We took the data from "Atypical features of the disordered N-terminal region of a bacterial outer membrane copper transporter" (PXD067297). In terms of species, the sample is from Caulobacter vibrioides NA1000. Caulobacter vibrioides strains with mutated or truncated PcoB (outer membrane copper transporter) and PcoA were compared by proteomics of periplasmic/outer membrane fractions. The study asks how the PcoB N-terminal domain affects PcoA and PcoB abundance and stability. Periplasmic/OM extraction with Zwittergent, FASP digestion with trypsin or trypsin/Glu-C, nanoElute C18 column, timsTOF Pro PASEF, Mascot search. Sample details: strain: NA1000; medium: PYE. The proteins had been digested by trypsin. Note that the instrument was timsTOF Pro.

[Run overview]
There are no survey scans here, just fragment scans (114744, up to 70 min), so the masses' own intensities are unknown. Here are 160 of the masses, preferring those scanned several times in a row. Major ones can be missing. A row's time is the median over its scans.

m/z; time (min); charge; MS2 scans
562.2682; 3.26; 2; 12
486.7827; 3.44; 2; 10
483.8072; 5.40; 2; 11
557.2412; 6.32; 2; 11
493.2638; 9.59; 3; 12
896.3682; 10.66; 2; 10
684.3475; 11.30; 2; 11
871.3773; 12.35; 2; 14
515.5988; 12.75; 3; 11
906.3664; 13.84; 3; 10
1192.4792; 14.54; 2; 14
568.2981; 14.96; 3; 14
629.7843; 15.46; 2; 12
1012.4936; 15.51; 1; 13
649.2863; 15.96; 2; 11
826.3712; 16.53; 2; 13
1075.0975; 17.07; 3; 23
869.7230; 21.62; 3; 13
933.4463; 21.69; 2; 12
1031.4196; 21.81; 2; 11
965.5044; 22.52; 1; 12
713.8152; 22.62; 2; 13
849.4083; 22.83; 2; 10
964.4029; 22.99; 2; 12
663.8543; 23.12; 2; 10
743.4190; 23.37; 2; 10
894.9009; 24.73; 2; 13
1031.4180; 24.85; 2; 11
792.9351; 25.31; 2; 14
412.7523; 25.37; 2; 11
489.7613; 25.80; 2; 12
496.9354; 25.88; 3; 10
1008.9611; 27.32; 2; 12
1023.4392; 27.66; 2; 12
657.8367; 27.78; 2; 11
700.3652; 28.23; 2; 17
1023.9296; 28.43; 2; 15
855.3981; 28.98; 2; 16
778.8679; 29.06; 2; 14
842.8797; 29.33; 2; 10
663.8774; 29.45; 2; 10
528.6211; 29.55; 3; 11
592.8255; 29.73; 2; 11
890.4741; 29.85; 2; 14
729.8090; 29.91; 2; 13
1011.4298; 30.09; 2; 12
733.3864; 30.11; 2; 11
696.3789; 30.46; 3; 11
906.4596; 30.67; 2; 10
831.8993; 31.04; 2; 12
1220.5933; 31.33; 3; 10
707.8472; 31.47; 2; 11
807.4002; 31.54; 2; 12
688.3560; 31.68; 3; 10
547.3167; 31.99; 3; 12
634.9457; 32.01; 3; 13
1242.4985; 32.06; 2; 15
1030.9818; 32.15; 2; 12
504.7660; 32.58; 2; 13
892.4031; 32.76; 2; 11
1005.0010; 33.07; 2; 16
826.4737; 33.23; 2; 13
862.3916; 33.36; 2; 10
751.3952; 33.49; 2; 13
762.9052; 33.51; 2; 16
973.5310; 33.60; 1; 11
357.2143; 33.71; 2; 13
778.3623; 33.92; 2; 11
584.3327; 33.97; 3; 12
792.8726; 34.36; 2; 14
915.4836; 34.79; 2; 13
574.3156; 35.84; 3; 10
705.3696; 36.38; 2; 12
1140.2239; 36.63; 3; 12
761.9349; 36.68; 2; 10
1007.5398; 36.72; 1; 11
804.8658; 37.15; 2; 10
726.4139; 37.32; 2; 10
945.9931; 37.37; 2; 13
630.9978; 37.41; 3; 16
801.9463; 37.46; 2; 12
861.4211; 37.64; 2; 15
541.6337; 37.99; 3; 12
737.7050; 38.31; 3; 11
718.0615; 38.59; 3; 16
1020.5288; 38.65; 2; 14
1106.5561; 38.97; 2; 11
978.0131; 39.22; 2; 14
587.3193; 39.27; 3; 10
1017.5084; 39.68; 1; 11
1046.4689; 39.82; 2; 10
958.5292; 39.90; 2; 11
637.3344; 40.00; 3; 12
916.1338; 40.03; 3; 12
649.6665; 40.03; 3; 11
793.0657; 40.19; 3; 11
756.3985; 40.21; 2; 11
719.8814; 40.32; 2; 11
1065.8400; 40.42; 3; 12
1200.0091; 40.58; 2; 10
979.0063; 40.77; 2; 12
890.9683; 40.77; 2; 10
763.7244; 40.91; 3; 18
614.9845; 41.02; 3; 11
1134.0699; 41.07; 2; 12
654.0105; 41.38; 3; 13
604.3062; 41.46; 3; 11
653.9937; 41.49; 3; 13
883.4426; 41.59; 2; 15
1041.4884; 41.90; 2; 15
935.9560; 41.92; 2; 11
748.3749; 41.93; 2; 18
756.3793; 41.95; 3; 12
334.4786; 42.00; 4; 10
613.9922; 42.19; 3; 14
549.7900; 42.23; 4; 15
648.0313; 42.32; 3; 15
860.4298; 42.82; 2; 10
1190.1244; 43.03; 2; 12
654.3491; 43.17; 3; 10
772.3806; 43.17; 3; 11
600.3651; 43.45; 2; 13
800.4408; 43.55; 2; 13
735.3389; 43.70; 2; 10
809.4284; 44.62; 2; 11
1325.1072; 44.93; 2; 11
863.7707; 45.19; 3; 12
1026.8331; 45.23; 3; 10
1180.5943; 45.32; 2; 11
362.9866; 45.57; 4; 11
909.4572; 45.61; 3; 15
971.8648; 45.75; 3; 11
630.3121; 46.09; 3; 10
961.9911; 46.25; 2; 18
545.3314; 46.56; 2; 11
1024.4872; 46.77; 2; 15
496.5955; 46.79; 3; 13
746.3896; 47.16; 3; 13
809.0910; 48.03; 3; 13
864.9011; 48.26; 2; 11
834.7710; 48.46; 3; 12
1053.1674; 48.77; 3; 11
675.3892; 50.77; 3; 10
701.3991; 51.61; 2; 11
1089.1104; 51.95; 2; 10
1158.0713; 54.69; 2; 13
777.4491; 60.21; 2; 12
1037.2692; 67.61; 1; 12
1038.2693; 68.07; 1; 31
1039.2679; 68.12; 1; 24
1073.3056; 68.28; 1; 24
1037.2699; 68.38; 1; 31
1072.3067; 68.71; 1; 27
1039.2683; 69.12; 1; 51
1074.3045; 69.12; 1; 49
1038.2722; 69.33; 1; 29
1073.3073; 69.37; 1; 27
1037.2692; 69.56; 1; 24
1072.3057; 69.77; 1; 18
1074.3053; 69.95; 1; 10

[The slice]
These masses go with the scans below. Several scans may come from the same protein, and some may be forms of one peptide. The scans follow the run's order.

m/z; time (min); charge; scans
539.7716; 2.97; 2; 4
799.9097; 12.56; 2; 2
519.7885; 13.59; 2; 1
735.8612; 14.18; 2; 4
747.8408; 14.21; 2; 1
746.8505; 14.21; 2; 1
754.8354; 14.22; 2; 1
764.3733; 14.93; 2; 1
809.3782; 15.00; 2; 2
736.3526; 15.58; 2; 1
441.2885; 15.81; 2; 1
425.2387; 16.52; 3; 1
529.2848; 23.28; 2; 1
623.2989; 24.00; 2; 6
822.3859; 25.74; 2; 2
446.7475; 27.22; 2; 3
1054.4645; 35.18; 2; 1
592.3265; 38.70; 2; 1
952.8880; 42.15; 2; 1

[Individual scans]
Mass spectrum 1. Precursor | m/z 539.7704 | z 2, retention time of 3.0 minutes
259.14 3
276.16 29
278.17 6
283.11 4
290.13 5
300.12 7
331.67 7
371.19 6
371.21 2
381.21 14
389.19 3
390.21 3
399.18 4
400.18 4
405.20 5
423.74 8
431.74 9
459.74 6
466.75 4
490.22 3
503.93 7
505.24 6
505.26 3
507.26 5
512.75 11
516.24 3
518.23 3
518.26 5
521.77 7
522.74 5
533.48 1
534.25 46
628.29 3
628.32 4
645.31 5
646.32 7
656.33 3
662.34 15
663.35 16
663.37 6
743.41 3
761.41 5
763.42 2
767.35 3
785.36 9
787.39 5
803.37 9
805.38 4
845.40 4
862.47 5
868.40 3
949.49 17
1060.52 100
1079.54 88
Matched peaks:
534.25 → y4
276.16 → y2
949.49 → y8
662.34 → y5
381.21 → y6++
785.36 → b7-H2O
803.37 → b7
431.74 → y7++
331.67 → y5++
300.12 → b3-H2O
290.13 → a3
645.31 → y5-NH3
405.20 → y3
862.47 → y7
761.41 → y6
399.18 → b4-H2O
259.14 → y2-NH3
516.24 → y4-H2O
656.33 → b6-H2O
743.41 → y6-H2O
ID: ESTVKEETR (very high, 99%)
Source protein: Transcriptional regulator xylR (xylR, A0A0H3CCI6)

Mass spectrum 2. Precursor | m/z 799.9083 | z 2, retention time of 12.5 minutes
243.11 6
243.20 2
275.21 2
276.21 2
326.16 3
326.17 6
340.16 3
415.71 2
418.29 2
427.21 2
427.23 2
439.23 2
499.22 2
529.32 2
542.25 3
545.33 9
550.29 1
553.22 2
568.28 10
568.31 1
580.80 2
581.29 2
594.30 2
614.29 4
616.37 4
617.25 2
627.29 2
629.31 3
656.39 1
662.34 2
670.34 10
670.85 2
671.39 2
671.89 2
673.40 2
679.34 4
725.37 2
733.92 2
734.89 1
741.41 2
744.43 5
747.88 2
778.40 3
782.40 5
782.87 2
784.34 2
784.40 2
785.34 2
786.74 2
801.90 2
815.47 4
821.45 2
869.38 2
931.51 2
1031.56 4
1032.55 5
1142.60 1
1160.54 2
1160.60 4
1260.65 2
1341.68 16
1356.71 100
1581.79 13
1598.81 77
Matched peaks:
1356.71 → y13
1598.81 → precursor
568.28 → b5
670.34 → y13-NH3++
545.33 → y5
243.11 → b2
744.43 → y7
1031.56 → y10
815.47 → y8
1160.60 → y11
542.25 → internal-PVETD
340.16 → b3
673.40 → y6
580.80 → y11++
784.34 → b7
439.23 → b4
275.21 → y2
1142.60 → y11-H2O
ID: NQPVETDAAQQAAKK (very high, 99%)
Source protein: Uncharacterized protein (CCNA_03515, A0A0H3CCG4)

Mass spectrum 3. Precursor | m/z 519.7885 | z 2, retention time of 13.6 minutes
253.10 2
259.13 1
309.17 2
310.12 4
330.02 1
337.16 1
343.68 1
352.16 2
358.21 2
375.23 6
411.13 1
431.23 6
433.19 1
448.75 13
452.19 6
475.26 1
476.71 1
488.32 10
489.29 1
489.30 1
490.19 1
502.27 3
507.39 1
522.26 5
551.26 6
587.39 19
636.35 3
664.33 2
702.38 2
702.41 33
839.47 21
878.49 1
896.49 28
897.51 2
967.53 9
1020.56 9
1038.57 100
Matched peaks:
1038.57 → precursor
702.41 → y6
896.49 → y8
839.47 → y7
587.39 → y5
448.75 → y8++
488.32 → y4
967.53 → y9
452.19 → b5
375.23 → y3
551.26 → b6
310.12 → internal-GHD
358.21 → y3-NH3
352.16 → internal-HDV
309.17 → a4
475.26 → y9-H2O++
878.49 → y8-H2O
337.16 → b4
ID: AAGHDVIVTR (very high, 99%)
Source protein: Thymidylate kinase (tmk, Q9RQJ9)

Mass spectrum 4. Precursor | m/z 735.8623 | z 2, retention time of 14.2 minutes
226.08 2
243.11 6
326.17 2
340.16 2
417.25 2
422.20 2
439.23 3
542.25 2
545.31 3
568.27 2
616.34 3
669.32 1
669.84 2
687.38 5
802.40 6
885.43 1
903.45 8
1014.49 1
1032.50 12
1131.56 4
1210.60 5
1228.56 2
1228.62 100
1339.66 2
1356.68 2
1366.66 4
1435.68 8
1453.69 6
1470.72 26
Compared with scan 2, this peptide measures about 128.09 Da lighter. Shared peaks include that scan's b2, b3, b4 and b5. Moved by the same mass: scan 2's y5 to 417.25 (y4 here), y6 to 545.31 (y5 here), y7 to 616.34 (y6 here), y8 to 687.38 (y7 here), y10 to 903.45 (y9 here).
Matched peaks:
1228.62 → y12
1470.72 → precursor
1032.50 → y10
903.45 → y9
243.11 → b2
802.40 → y8
1210.60 → y12-H2O
687.38 → y7
1131.56 → y11
439.23 → b4
616.34 → y6
545.31 → y5
1356.68 → y13
326.17 → internal-PVE
1339.66 → y13-NH3
226.08 → b2-NH3
568.27 → b5
417.25 → y4
542.25 → internal-PVETD
422.20 → b4-NH3
340.16 → b3
669.84 → y13-H2O++
1014.49 → y10-H2O
669.32 → b6
ID: NQPVETDAAQQAAK (very high, 99%)
Source protein: Uncharacterized protein (CCNA_03515, A0A0H3CCG4)

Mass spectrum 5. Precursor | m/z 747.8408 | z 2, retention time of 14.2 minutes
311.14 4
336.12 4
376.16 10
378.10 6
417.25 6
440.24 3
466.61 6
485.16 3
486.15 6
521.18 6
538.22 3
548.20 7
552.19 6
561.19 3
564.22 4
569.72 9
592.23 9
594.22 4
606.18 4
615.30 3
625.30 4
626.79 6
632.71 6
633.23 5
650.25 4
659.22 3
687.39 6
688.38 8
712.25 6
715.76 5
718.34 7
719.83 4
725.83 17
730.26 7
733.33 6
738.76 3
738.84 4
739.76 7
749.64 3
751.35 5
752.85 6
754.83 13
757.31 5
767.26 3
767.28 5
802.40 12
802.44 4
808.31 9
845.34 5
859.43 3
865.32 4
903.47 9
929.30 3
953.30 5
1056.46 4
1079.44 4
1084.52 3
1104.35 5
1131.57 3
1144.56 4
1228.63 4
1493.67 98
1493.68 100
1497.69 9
Matched peaks:
802.40 → y8
903.47 → y9
808.31 → b7
592.23 → b5
626.79 → y12++
417.25 → y4
687.39 → y7
1056.46 → y10
738.84 → precursor-H2O++
ID: NQPVETDAAQQAAK + an aluminium ion in place of three protons (+23.958 Da) (site open) (low, 40%)
Source protein: Uncharacterized protein (CCNA_03515, A0A0H3CCG4), if the peptide is right

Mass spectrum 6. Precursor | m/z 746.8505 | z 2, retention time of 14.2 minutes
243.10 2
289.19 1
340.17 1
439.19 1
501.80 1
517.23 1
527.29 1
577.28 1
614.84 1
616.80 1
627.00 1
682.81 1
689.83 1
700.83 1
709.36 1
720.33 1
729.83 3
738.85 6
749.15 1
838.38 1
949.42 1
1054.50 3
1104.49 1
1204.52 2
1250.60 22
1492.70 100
Matched peaks:
1250.60 → y12
1054.50 → y10
1204.52 → b11
289.19 → y3
616.80 → y12-H2O++
577.28 → y11++
689.83 → y13++
340.17 → b3
ID: NQPVETDAAQQAAK, carrying a sodium ion in place of a proton (+21.982 Da) at an undetermined site (low, 40%)
Source protein: Uncharacterized protein (CCNA_03515, A0A0H3CCG4), if the peptide is right

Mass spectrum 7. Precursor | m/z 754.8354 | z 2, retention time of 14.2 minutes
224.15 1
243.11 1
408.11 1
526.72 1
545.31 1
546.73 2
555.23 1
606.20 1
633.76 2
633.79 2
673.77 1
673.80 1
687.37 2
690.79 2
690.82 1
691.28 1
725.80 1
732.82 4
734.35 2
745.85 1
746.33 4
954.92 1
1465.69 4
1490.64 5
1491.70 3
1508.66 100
Matched peaks:
1508.66 → precursor
746.33 → precursor-NH3++
633.79 → y12++
687.37 → y7
545.31 → y5
526.72 → y10-H2O++
243.11 → b2
ID: NQPVETDAAQQAAK with a calcium ion in place of two protons (+37.947 Da) (unlocalised) (low, 40%)
Source protein: Uncharacterized protein (CCNA_03515, A0A0H3CCG4), if the peptide is right

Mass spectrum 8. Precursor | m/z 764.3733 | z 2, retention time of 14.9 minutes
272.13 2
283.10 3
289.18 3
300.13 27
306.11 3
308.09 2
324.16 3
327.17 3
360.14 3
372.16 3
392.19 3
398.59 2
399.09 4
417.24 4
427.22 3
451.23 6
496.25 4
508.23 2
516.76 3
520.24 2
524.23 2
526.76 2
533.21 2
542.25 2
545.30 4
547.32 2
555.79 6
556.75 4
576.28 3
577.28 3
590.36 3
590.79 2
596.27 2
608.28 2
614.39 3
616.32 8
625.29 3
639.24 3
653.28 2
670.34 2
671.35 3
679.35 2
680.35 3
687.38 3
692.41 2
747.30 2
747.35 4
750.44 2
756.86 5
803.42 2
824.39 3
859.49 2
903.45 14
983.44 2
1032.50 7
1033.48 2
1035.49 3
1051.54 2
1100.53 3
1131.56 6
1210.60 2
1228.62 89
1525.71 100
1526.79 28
Compared with scan 4, the neutral mass is about 57.02 Da heavier. The peaks in common include that scan's y4, y5, y7, y9, y10, y11 and y12. Moved by the same mass: scan 4's b2 to 300.13, b4 to 496.25, b5 to 625.29.
Matched peaks:
1228.62 → y12
300.13 → b2
903.45 → y9
1032.50 → y10
1131.56 → y11
417.24 → y4
545.30 → y5
496.25 → b4
516.76 → y10++
687.38 → y7
289.18 → y3
625.29 → b5
983.44 → b9
1210.60 → y12-H2O
272.13 → a2
670.34 → y13-NH3++
608.28 → b5-NH3
ID: [Carbamidomethyl]-NQPVETDAAQQAAK (moderate, 70%)
Source protein: Uncharacterized protein (CCNA_03515, A0A0H3CCG4), if the peptide is right

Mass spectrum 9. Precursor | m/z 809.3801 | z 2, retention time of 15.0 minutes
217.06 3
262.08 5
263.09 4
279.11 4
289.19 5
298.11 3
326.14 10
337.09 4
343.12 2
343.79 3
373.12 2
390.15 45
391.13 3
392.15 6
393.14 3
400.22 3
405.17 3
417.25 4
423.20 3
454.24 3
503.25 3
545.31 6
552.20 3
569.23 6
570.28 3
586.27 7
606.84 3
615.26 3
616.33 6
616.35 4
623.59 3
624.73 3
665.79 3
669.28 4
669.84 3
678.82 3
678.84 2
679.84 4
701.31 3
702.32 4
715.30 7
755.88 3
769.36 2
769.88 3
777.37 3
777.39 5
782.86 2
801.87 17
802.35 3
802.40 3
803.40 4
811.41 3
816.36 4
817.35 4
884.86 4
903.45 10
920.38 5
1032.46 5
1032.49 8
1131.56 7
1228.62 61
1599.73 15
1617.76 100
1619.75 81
Relative to scan 4, the neutral mass is about 147.04 Da heavier. Shared peaks include scan 4's y4, y5, y6, y8, y9, y10, y11 and y12. Moved by the same mass: that scan's b2 to 390.15 (b3 here), b4 to 586.27 (b5 here), b5 to 715.30 (b6 here), b6 to 816.36 (b7 here).
Matched peaks:
1617.76 → precursor
1228.62 → y12
390.15 → b3
326.14 → b3-CH4SO
903.45 → y9
1032.49 → y10
715.30 → b6
1131.56 → y11
586.27 → b5
569.23 → b5-NH3
616.33 → y6
545.31 → y5
289.19 → y3
816.36 → b7
417.25 → y4
669.84 → y13-H2O++
400.22 → y4-NH3
802.40 → y8
678.84 → y13++
373.12 → b3-NH3
ID: M[Oxidation]NQPVETDAAQQAAK (very high, 99%)
Source protein: Uncharacterized protein (CCNA_03515, A0A0H3CCG4)

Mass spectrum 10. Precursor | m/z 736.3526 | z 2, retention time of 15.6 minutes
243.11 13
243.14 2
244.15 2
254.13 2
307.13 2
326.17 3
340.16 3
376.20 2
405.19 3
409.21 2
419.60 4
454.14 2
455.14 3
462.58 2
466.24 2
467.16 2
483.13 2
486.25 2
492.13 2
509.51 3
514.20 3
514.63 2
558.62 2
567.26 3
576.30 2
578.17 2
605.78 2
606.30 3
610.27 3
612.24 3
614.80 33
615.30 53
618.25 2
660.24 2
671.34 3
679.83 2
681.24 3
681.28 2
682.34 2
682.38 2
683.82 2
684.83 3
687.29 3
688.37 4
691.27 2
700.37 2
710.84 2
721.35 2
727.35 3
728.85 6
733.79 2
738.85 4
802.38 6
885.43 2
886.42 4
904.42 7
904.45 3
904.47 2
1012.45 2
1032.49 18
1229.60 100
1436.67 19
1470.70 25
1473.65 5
Matched peaks: nothing assigned
ID: no peptide assigned

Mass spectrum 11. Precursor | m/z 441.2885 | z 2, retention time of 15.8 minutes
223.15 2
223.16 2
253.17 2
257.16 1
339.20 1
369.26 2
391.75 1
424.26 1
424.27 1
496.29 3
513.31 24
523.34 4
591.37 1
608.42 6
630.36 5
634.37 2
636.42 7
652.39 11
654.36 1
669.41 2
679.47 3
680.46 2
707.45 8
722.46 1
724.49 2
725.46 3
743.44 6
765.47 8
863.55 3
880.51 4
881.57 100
Matched peaks:
881.57 → precursor
513.31 → y5
652.39 → y6-NH3
765.47 → y7-NH3
707.45 → b7
636.42 → b6
608.42 → a6
523.34 → b5
496.29 → y5-NH3
679.47 → a7
369.26 → b3
669.41 → y6
253.17 → b5-H2O++
391.75 → y7++
257.16 → y5++
339.20 → internal-PGLA
ID: VIRPGLAR (very high, 99%)
Source protein: Thymidylate kinase (tmk, Q9RQJ9)

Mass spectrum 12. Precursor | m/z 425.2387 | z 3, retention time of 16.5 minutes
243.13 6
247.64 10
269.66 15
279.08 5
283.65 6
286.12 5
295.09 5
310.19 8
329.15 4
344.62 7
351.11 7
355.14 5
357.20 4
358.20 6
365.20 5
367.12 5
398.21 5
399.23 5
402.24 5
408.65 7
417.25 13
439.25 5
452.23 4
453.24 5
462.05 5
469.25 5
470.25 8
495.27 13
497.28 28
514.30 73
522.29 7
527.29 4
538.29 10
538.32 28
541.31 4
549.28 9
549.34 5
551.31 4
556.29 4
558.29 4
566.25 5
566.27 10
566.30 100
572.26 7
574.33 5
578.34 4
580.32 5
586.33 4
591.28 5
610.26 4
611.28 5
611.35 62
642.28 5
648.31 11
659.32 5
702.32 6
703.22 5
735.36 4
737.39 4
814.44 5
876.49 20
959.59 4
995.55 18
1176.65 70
Matched peaks:
566.30 → b6
514.30 → y4
1176.65 → y11
611.35 → y5
497.28 → y4-NH3
876.49 → y8
417.25 → y3
495.27 → b5
549.28 → b6-NH3
243.13 → internal-IE
283.65 → b6++
398.21 → b4
580.32 → y11-NH3++
551.31 → y10-H2O++
ID: PGSRPAPPPIER (very high, 99%)
Source protein: Uncharacterized protein (CCNA_02091, A0A0H3C8X9)

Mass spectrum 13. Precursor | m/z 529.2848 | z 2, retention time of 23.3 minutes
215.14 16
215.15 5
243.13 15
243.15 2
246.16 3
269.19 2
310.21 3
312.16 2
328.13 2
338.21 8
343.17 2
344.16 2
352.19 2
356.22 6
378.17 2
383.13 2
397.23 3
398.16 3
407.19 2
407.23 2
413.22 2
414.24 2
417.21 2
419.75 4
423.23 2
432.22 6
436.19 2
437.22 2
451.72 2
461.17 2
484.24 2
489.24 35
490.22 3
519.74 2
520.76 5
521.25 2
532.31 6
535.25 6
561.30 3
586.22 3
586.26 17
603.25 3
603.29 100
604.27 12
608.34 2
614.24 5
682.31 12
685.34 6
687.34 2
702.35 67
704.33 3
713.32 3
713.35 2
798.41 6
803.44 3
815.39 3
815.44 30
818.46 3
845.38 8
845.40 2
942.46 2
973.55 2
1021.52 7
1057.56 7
Matched peaks:
603.29 → y6
702.35 → y7
489.24 → y5
815.44 → y8
586.26 → y6-NH3
215.14 → a2
243.13 → b2
338.21 → b3-H2O
1057.56 → precursor
798.41 → y8-NH3
432.22 → y4
356.22 → b3
343.17 → y3-H2O
344.16 → y3-NH3
608.34 → b6-H2O
ID: ELLVNGAADR (very high, 99%)
Source protein: Thymidylate kinase (tmk, Q9RQJ9)

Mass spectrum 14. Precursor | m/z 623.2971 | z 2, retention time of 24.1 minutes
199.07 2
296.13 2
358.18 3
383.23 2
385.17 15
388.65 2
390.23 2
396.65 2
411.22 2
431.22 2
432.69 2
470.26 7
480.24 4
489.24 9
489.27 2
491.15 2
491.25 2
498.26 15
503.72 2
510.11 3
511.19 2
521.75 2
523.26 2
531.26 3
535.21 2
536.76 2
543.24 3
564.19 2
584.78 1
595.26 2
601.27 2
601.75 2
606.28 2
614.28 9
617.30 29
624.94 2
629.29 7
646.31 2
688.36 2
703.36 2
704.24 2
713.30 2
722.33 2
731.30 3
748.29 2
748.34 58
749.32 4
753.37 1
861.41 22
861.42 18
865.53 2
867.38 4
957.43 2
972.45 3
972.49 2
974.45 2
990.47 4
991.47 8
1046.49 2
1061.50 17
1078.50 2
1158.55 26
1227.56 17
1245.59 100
Matched peaks:
1245.59 → precursor
748.34 → y6
617.30 → y5
1158.55 → y10
861.42 → y7
1061.50 → y9
385.17 → b4
498.26 → b5
614.28 → precursor-H2O++
489.24 → y4
470.26 → a5
629.29 → b6
480.24 → b5-H2O
990.47 → y8
531.26 → y9++
972.45 → y8-H2O
411.22 → internal-PAEL
431.22 → y7++
957.43 → b9
ID: SPAELMQEANR (very high, 99%)
Source protein: Uncharacterized protein (CCNA_02091, A0A0H3C8X9)

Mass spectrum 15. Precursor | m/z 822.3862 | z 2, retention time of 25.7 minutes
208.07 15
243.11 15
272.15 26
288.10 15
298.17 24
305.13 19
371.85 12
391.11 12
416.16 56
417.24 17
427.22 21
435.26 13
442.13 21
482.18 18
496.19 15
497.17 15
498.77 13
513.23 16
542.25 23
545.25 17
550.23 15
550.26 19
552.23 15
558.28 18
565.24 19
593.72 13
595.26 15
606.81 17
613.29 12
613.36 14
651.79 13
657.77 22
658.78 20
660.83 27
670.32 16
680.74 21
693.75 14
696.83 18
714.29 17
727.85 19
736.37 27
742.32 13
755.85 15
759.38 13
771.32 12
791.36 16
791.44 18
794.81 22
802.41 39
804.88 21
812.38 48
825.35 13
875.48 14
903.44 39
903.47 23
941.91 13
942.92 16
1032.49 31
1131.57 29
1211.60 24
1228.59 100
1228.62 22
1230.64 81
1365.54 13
Relative to scan 9, this peptide measures about 26.01 Da heavier. Shared peaks include that scan's y8, y9, y10, y11 and y12. Shifted by that mass: scan 9's b3 to 416.16.
Matched peaks:
416.16 → b3
903.44 → y9
802.41 → y8
1032.49 → y10
1131.57 → y11
1211.60 → y12-NH3
542.25 → internal-PVETD
1228.62 → y12
670.32 → y13-NH3++
496.19 → b4-NH3
288.10 → b2
595.26 → b5-NH3
825.35 → b7-NH3
ID: [Acetyl]-MNQPVETDAAQQAAK (high, 90%)
Source protein: Uncharacterized protein (CCNA_03515, A0A0H3CCG4)

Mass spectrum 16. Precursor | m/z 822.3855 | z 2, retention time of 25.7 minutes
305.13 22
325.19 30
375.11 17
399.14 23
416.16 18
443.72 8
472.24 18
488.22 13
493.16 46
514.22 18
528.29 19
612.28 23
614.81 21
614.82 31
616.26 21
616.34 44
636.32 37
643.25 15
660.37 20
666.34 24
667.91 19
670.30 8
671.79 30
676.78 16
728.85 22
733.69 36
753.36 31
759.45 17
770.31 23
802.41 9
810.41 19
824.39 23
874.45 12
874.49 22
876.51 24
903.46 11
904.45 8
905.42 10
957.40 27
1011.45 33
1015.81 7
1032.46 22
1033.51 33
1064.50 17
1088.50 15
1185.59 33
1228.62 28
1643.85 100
The same precursor as scan 15 and at about the same time. Shared peaks include scan 15's b3, y8, y9 and y12.
Matched peaks:
616.34 → y6
325.19 → internal-QPV
1228.62 → y12
957.40 → b8
612.28 → b5
399.14 → b3-NH3
614.81 → y12++
528.29 → y5-NH3
416.16 → b3
903.46 → y9
802.41 → y8
443.72 → y9-NH3++
ID: [Acetyl]-MNQPVETDAAQQAAK (high, 90%)
Source protein: Uncharacterized protein (CCNA_03515, A0A0H3CCG4)

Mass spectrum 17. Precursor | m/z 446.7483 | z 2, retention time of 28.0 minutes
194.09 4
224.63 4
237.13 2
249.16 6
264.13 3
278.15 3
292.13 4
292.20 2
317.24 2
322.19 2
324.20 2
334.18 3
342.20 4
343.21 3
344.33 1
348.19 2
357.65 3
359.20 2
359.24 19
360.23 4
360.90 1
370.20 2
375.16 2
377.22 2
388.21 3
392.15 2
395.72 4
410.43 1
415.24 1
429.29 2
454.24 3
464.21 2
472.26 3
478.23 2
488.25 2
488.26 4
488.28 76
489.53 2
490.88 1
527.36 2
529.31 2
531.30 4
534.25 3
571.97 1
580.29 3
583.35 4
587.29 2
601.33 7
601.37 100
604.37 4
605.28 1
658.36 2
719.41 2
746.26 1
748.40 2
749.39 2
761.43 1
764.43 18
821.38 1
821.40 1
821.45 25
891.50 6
Matched peaks:
601.37 → y5
488.28 → y4
821.45 → y7
359.24 → y3
764.43 → y6
292.13 → b3
583.35 → y5-H2O
264.13 → a3
334.18 → internal-GYL
534.25 → b5
ID: AGYLEIAR (very high, 99%)
Source protein: Thymidylate kinase (tmk, Q9RQJ9)

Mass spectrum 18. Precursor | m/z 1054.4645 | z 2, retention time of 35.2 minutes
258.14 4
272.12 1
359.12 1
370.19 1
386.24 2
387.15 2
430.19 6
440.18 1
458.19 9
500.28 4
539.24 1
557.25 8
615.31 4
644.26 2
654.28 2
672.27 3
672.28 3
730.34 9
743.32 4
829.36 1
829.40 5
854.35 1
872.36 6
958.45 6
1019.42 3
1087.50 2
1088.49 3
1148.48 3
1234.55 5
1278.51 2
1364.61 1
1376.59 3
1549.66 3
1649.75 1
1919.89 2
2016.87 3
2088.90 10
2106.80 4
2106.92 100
Matched peaks: nothing assigned
ID: not identified
Part of the spectrum fits: ADDGVVDAEFEEVDDNKPAA, 2+, precursor 1053.46. Ions: y3 258.14, b4 359.12, b5 458.19, y5 500.28, b6 557.25, y6 615.31, b7 672.28, y7 730.34, b8 743.32, y8 829.40, b9 872.36, y9 958.45, y10 1087.50, b11 1148.48, y11 1234.55, b13 1376.59, y14 1549.66, b19 2016.87

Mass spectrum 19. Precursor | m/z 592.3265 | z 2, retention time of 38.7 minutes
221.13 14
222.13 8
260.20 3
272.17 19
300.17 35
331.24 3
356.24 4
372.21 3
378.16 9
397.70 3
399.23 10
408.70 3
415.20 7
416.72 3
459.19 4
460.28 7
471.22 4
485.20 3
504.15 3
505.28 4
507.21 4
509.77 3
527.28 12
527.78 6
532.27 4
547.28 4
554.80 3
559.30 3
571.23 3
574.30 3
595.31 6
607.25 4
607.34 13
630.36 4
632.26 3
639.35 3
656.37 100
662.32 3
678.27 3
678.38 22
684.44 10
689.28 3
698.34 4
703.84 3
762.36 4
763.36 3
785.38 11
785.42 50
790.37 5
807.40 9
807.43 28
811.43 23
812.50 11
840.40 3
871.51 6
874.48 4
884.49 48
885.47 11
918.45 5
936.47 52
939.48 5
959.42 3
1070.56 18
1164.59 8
Matched peaks:
656.37 → y6
785.42 → y7
884.49 → y8
300.17 → b2
272.17 → a2
1070.56 → y9
527.28 → y9-NH3++
399.23 → b3
639.35 → y6-NH3
ID: LWVEPELAAR (high, 90%)
Source protein: GntR-family transcriptional regulator (CCNA_03244, A0A0H3CBW0)
Another precursor seems to contribute: TFEEAFEAIK, 2+, precursor 592.79. Ions: y2 260.20, y3 331.24, b3 378.16, y4 460.28, b4 507.21, y5 607.34, y7 807.43, y8 936.47

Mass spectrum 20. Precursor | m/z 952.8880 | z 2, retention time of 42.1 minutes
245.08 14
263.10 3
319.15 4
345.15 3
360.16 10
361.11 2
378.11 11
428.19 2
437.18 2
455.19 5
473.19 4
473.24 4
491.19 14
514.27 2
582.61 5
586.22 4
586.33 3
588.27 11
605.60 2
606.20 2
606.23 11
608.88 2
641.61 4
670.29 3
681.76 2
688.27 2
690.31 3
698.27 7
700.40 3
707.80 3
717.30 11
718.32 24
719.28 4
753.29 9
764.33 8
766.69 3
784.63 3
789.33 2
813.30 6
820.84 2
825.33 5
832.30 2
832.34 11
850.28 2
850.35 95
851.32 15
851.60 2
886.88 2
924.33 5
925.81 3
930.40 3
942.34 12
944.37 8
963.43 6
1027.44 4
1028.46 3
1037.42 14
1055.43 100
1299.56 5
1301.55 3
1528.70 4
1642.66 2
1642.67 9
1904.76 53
Matched peaks:
1055.43 → b9
850.35 → y7
1904.76 → precursor
245.08 → y2-H2O
1037.42 → b9-H2O
491.19 → y4
942.34 → b8
588.27 → internal-PFDLD
832.34 → y7-H2O
606.23 → y5
378.11 → y3
360.16 → internal-PFD
1642.67 → b14
753.29 → y6
764.33 → b13++
944.37 → precursor-NH3++
698.27 → b6
963.43 → y8
813.30 → b7
924.33 → b8-H2O
1299.56 → b11
455.19 → b4
473.19 → y4-H2O
473.24 → internal-LPFD
707.80 → b12++
437.18 → b4-H2O
ID: ETHSDQDELPFDLDED (very high, 99%)
Source protein: Uncharacterized protein (CCNA_02091, A0A0H3C8X9)

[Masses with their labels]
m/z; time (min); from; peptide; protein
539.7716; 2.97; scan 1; ESTVKEETR; xylR
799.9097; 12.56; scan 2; NQPVETDAAQQAAKK; Uncharacterized protein (A0A0H3CCG4)
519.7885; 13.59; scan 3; AAGHDVIVTR; tmk
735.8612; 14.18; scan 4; NQPVETDAAQQAAK; Uncharacterized protein (A0A0H3CCG4)
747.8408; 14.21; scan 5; NQPVETDAAQQAAK, carrying an aluminium ion in place of three protons (+23.958 Da) at an undetermined site (only a guess); Uncharacterized protein (A0A0H3CCG4), if the peptide is right
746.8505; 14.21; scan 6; NQPVETDAAQQAAK with a sodium ion in place of a proton (+21.982 Da) (unlocalised) (only a guess); Uncharacterized protein (A0A0H3CCG4), if the peptide is right
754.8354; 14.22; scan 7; NQPVETDAAQQAAK plus a calcium ion in place of two protons (+37.947 Da), site not determined (only a guess); Uncharacterized protein (A0A0H3CCG4), if the peptide is right
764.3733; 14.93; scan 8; [Carbamidomethyl]-NQPVETDAAQQAAK (uncertain); Uncharacterized protein (A0A0H3CCG4), if the peptide is right
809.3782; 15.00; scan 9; M[Oxidation]NQPVETDAAQQAAK; Uncharacterized protein (A0A0H3CCG4)
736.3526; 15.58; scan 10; no label; -
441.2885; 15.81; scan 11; VIRPGLAR; tmk
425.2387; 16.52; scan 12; PGSRPAPPPIER; Uncharacterized protein (A0A0H3C8X9)
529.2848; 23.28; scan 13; ELLVNGAADR; tmk
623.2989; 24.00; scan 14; SPAELMQEANR; Uncharacterized protein (A0A0H3C8X9)
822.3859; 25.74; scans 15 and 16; [Acetyl]-MNQPVETDAAQQAAK; Uncharacterized protein (A0A0H3CCG4)
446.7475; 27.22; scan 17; AGYLEIAR; tmk
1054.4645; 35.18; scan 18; no label; -
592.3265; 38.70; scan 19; LWVEPELAAR; GntR-family transcriptional regulator (A0A0H3CBW0)
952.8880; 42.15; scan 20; ETHSDQDELPFDLDED; Uncharacterized protein (A0A0H3C8X9)

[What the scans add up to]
- Scans 2, 4, 9, 15 and 16: 3 peptides of Uncharacterized protein (CCNA_03515, A0A0H3CCG4). These scans cover residues 1-16 of its 53 residues. Scans 5, 6, 7 and 8 may belong here too.
- Scans 3, 11, 13 and 17: 4 peptides of Thymidylate kinase (tmk, Q9RQJ9). These scans cover residues 30-39, 52-61, 82-89 and 169-176 of its 208 residues.
- Scans 12, 14 and 20: 3 peptides of Uncharacterized protein (CCNA_02091, A0A0H3C8X9). These scans cover residues 152-162, 241-252 and 291-306 of its 306 residues.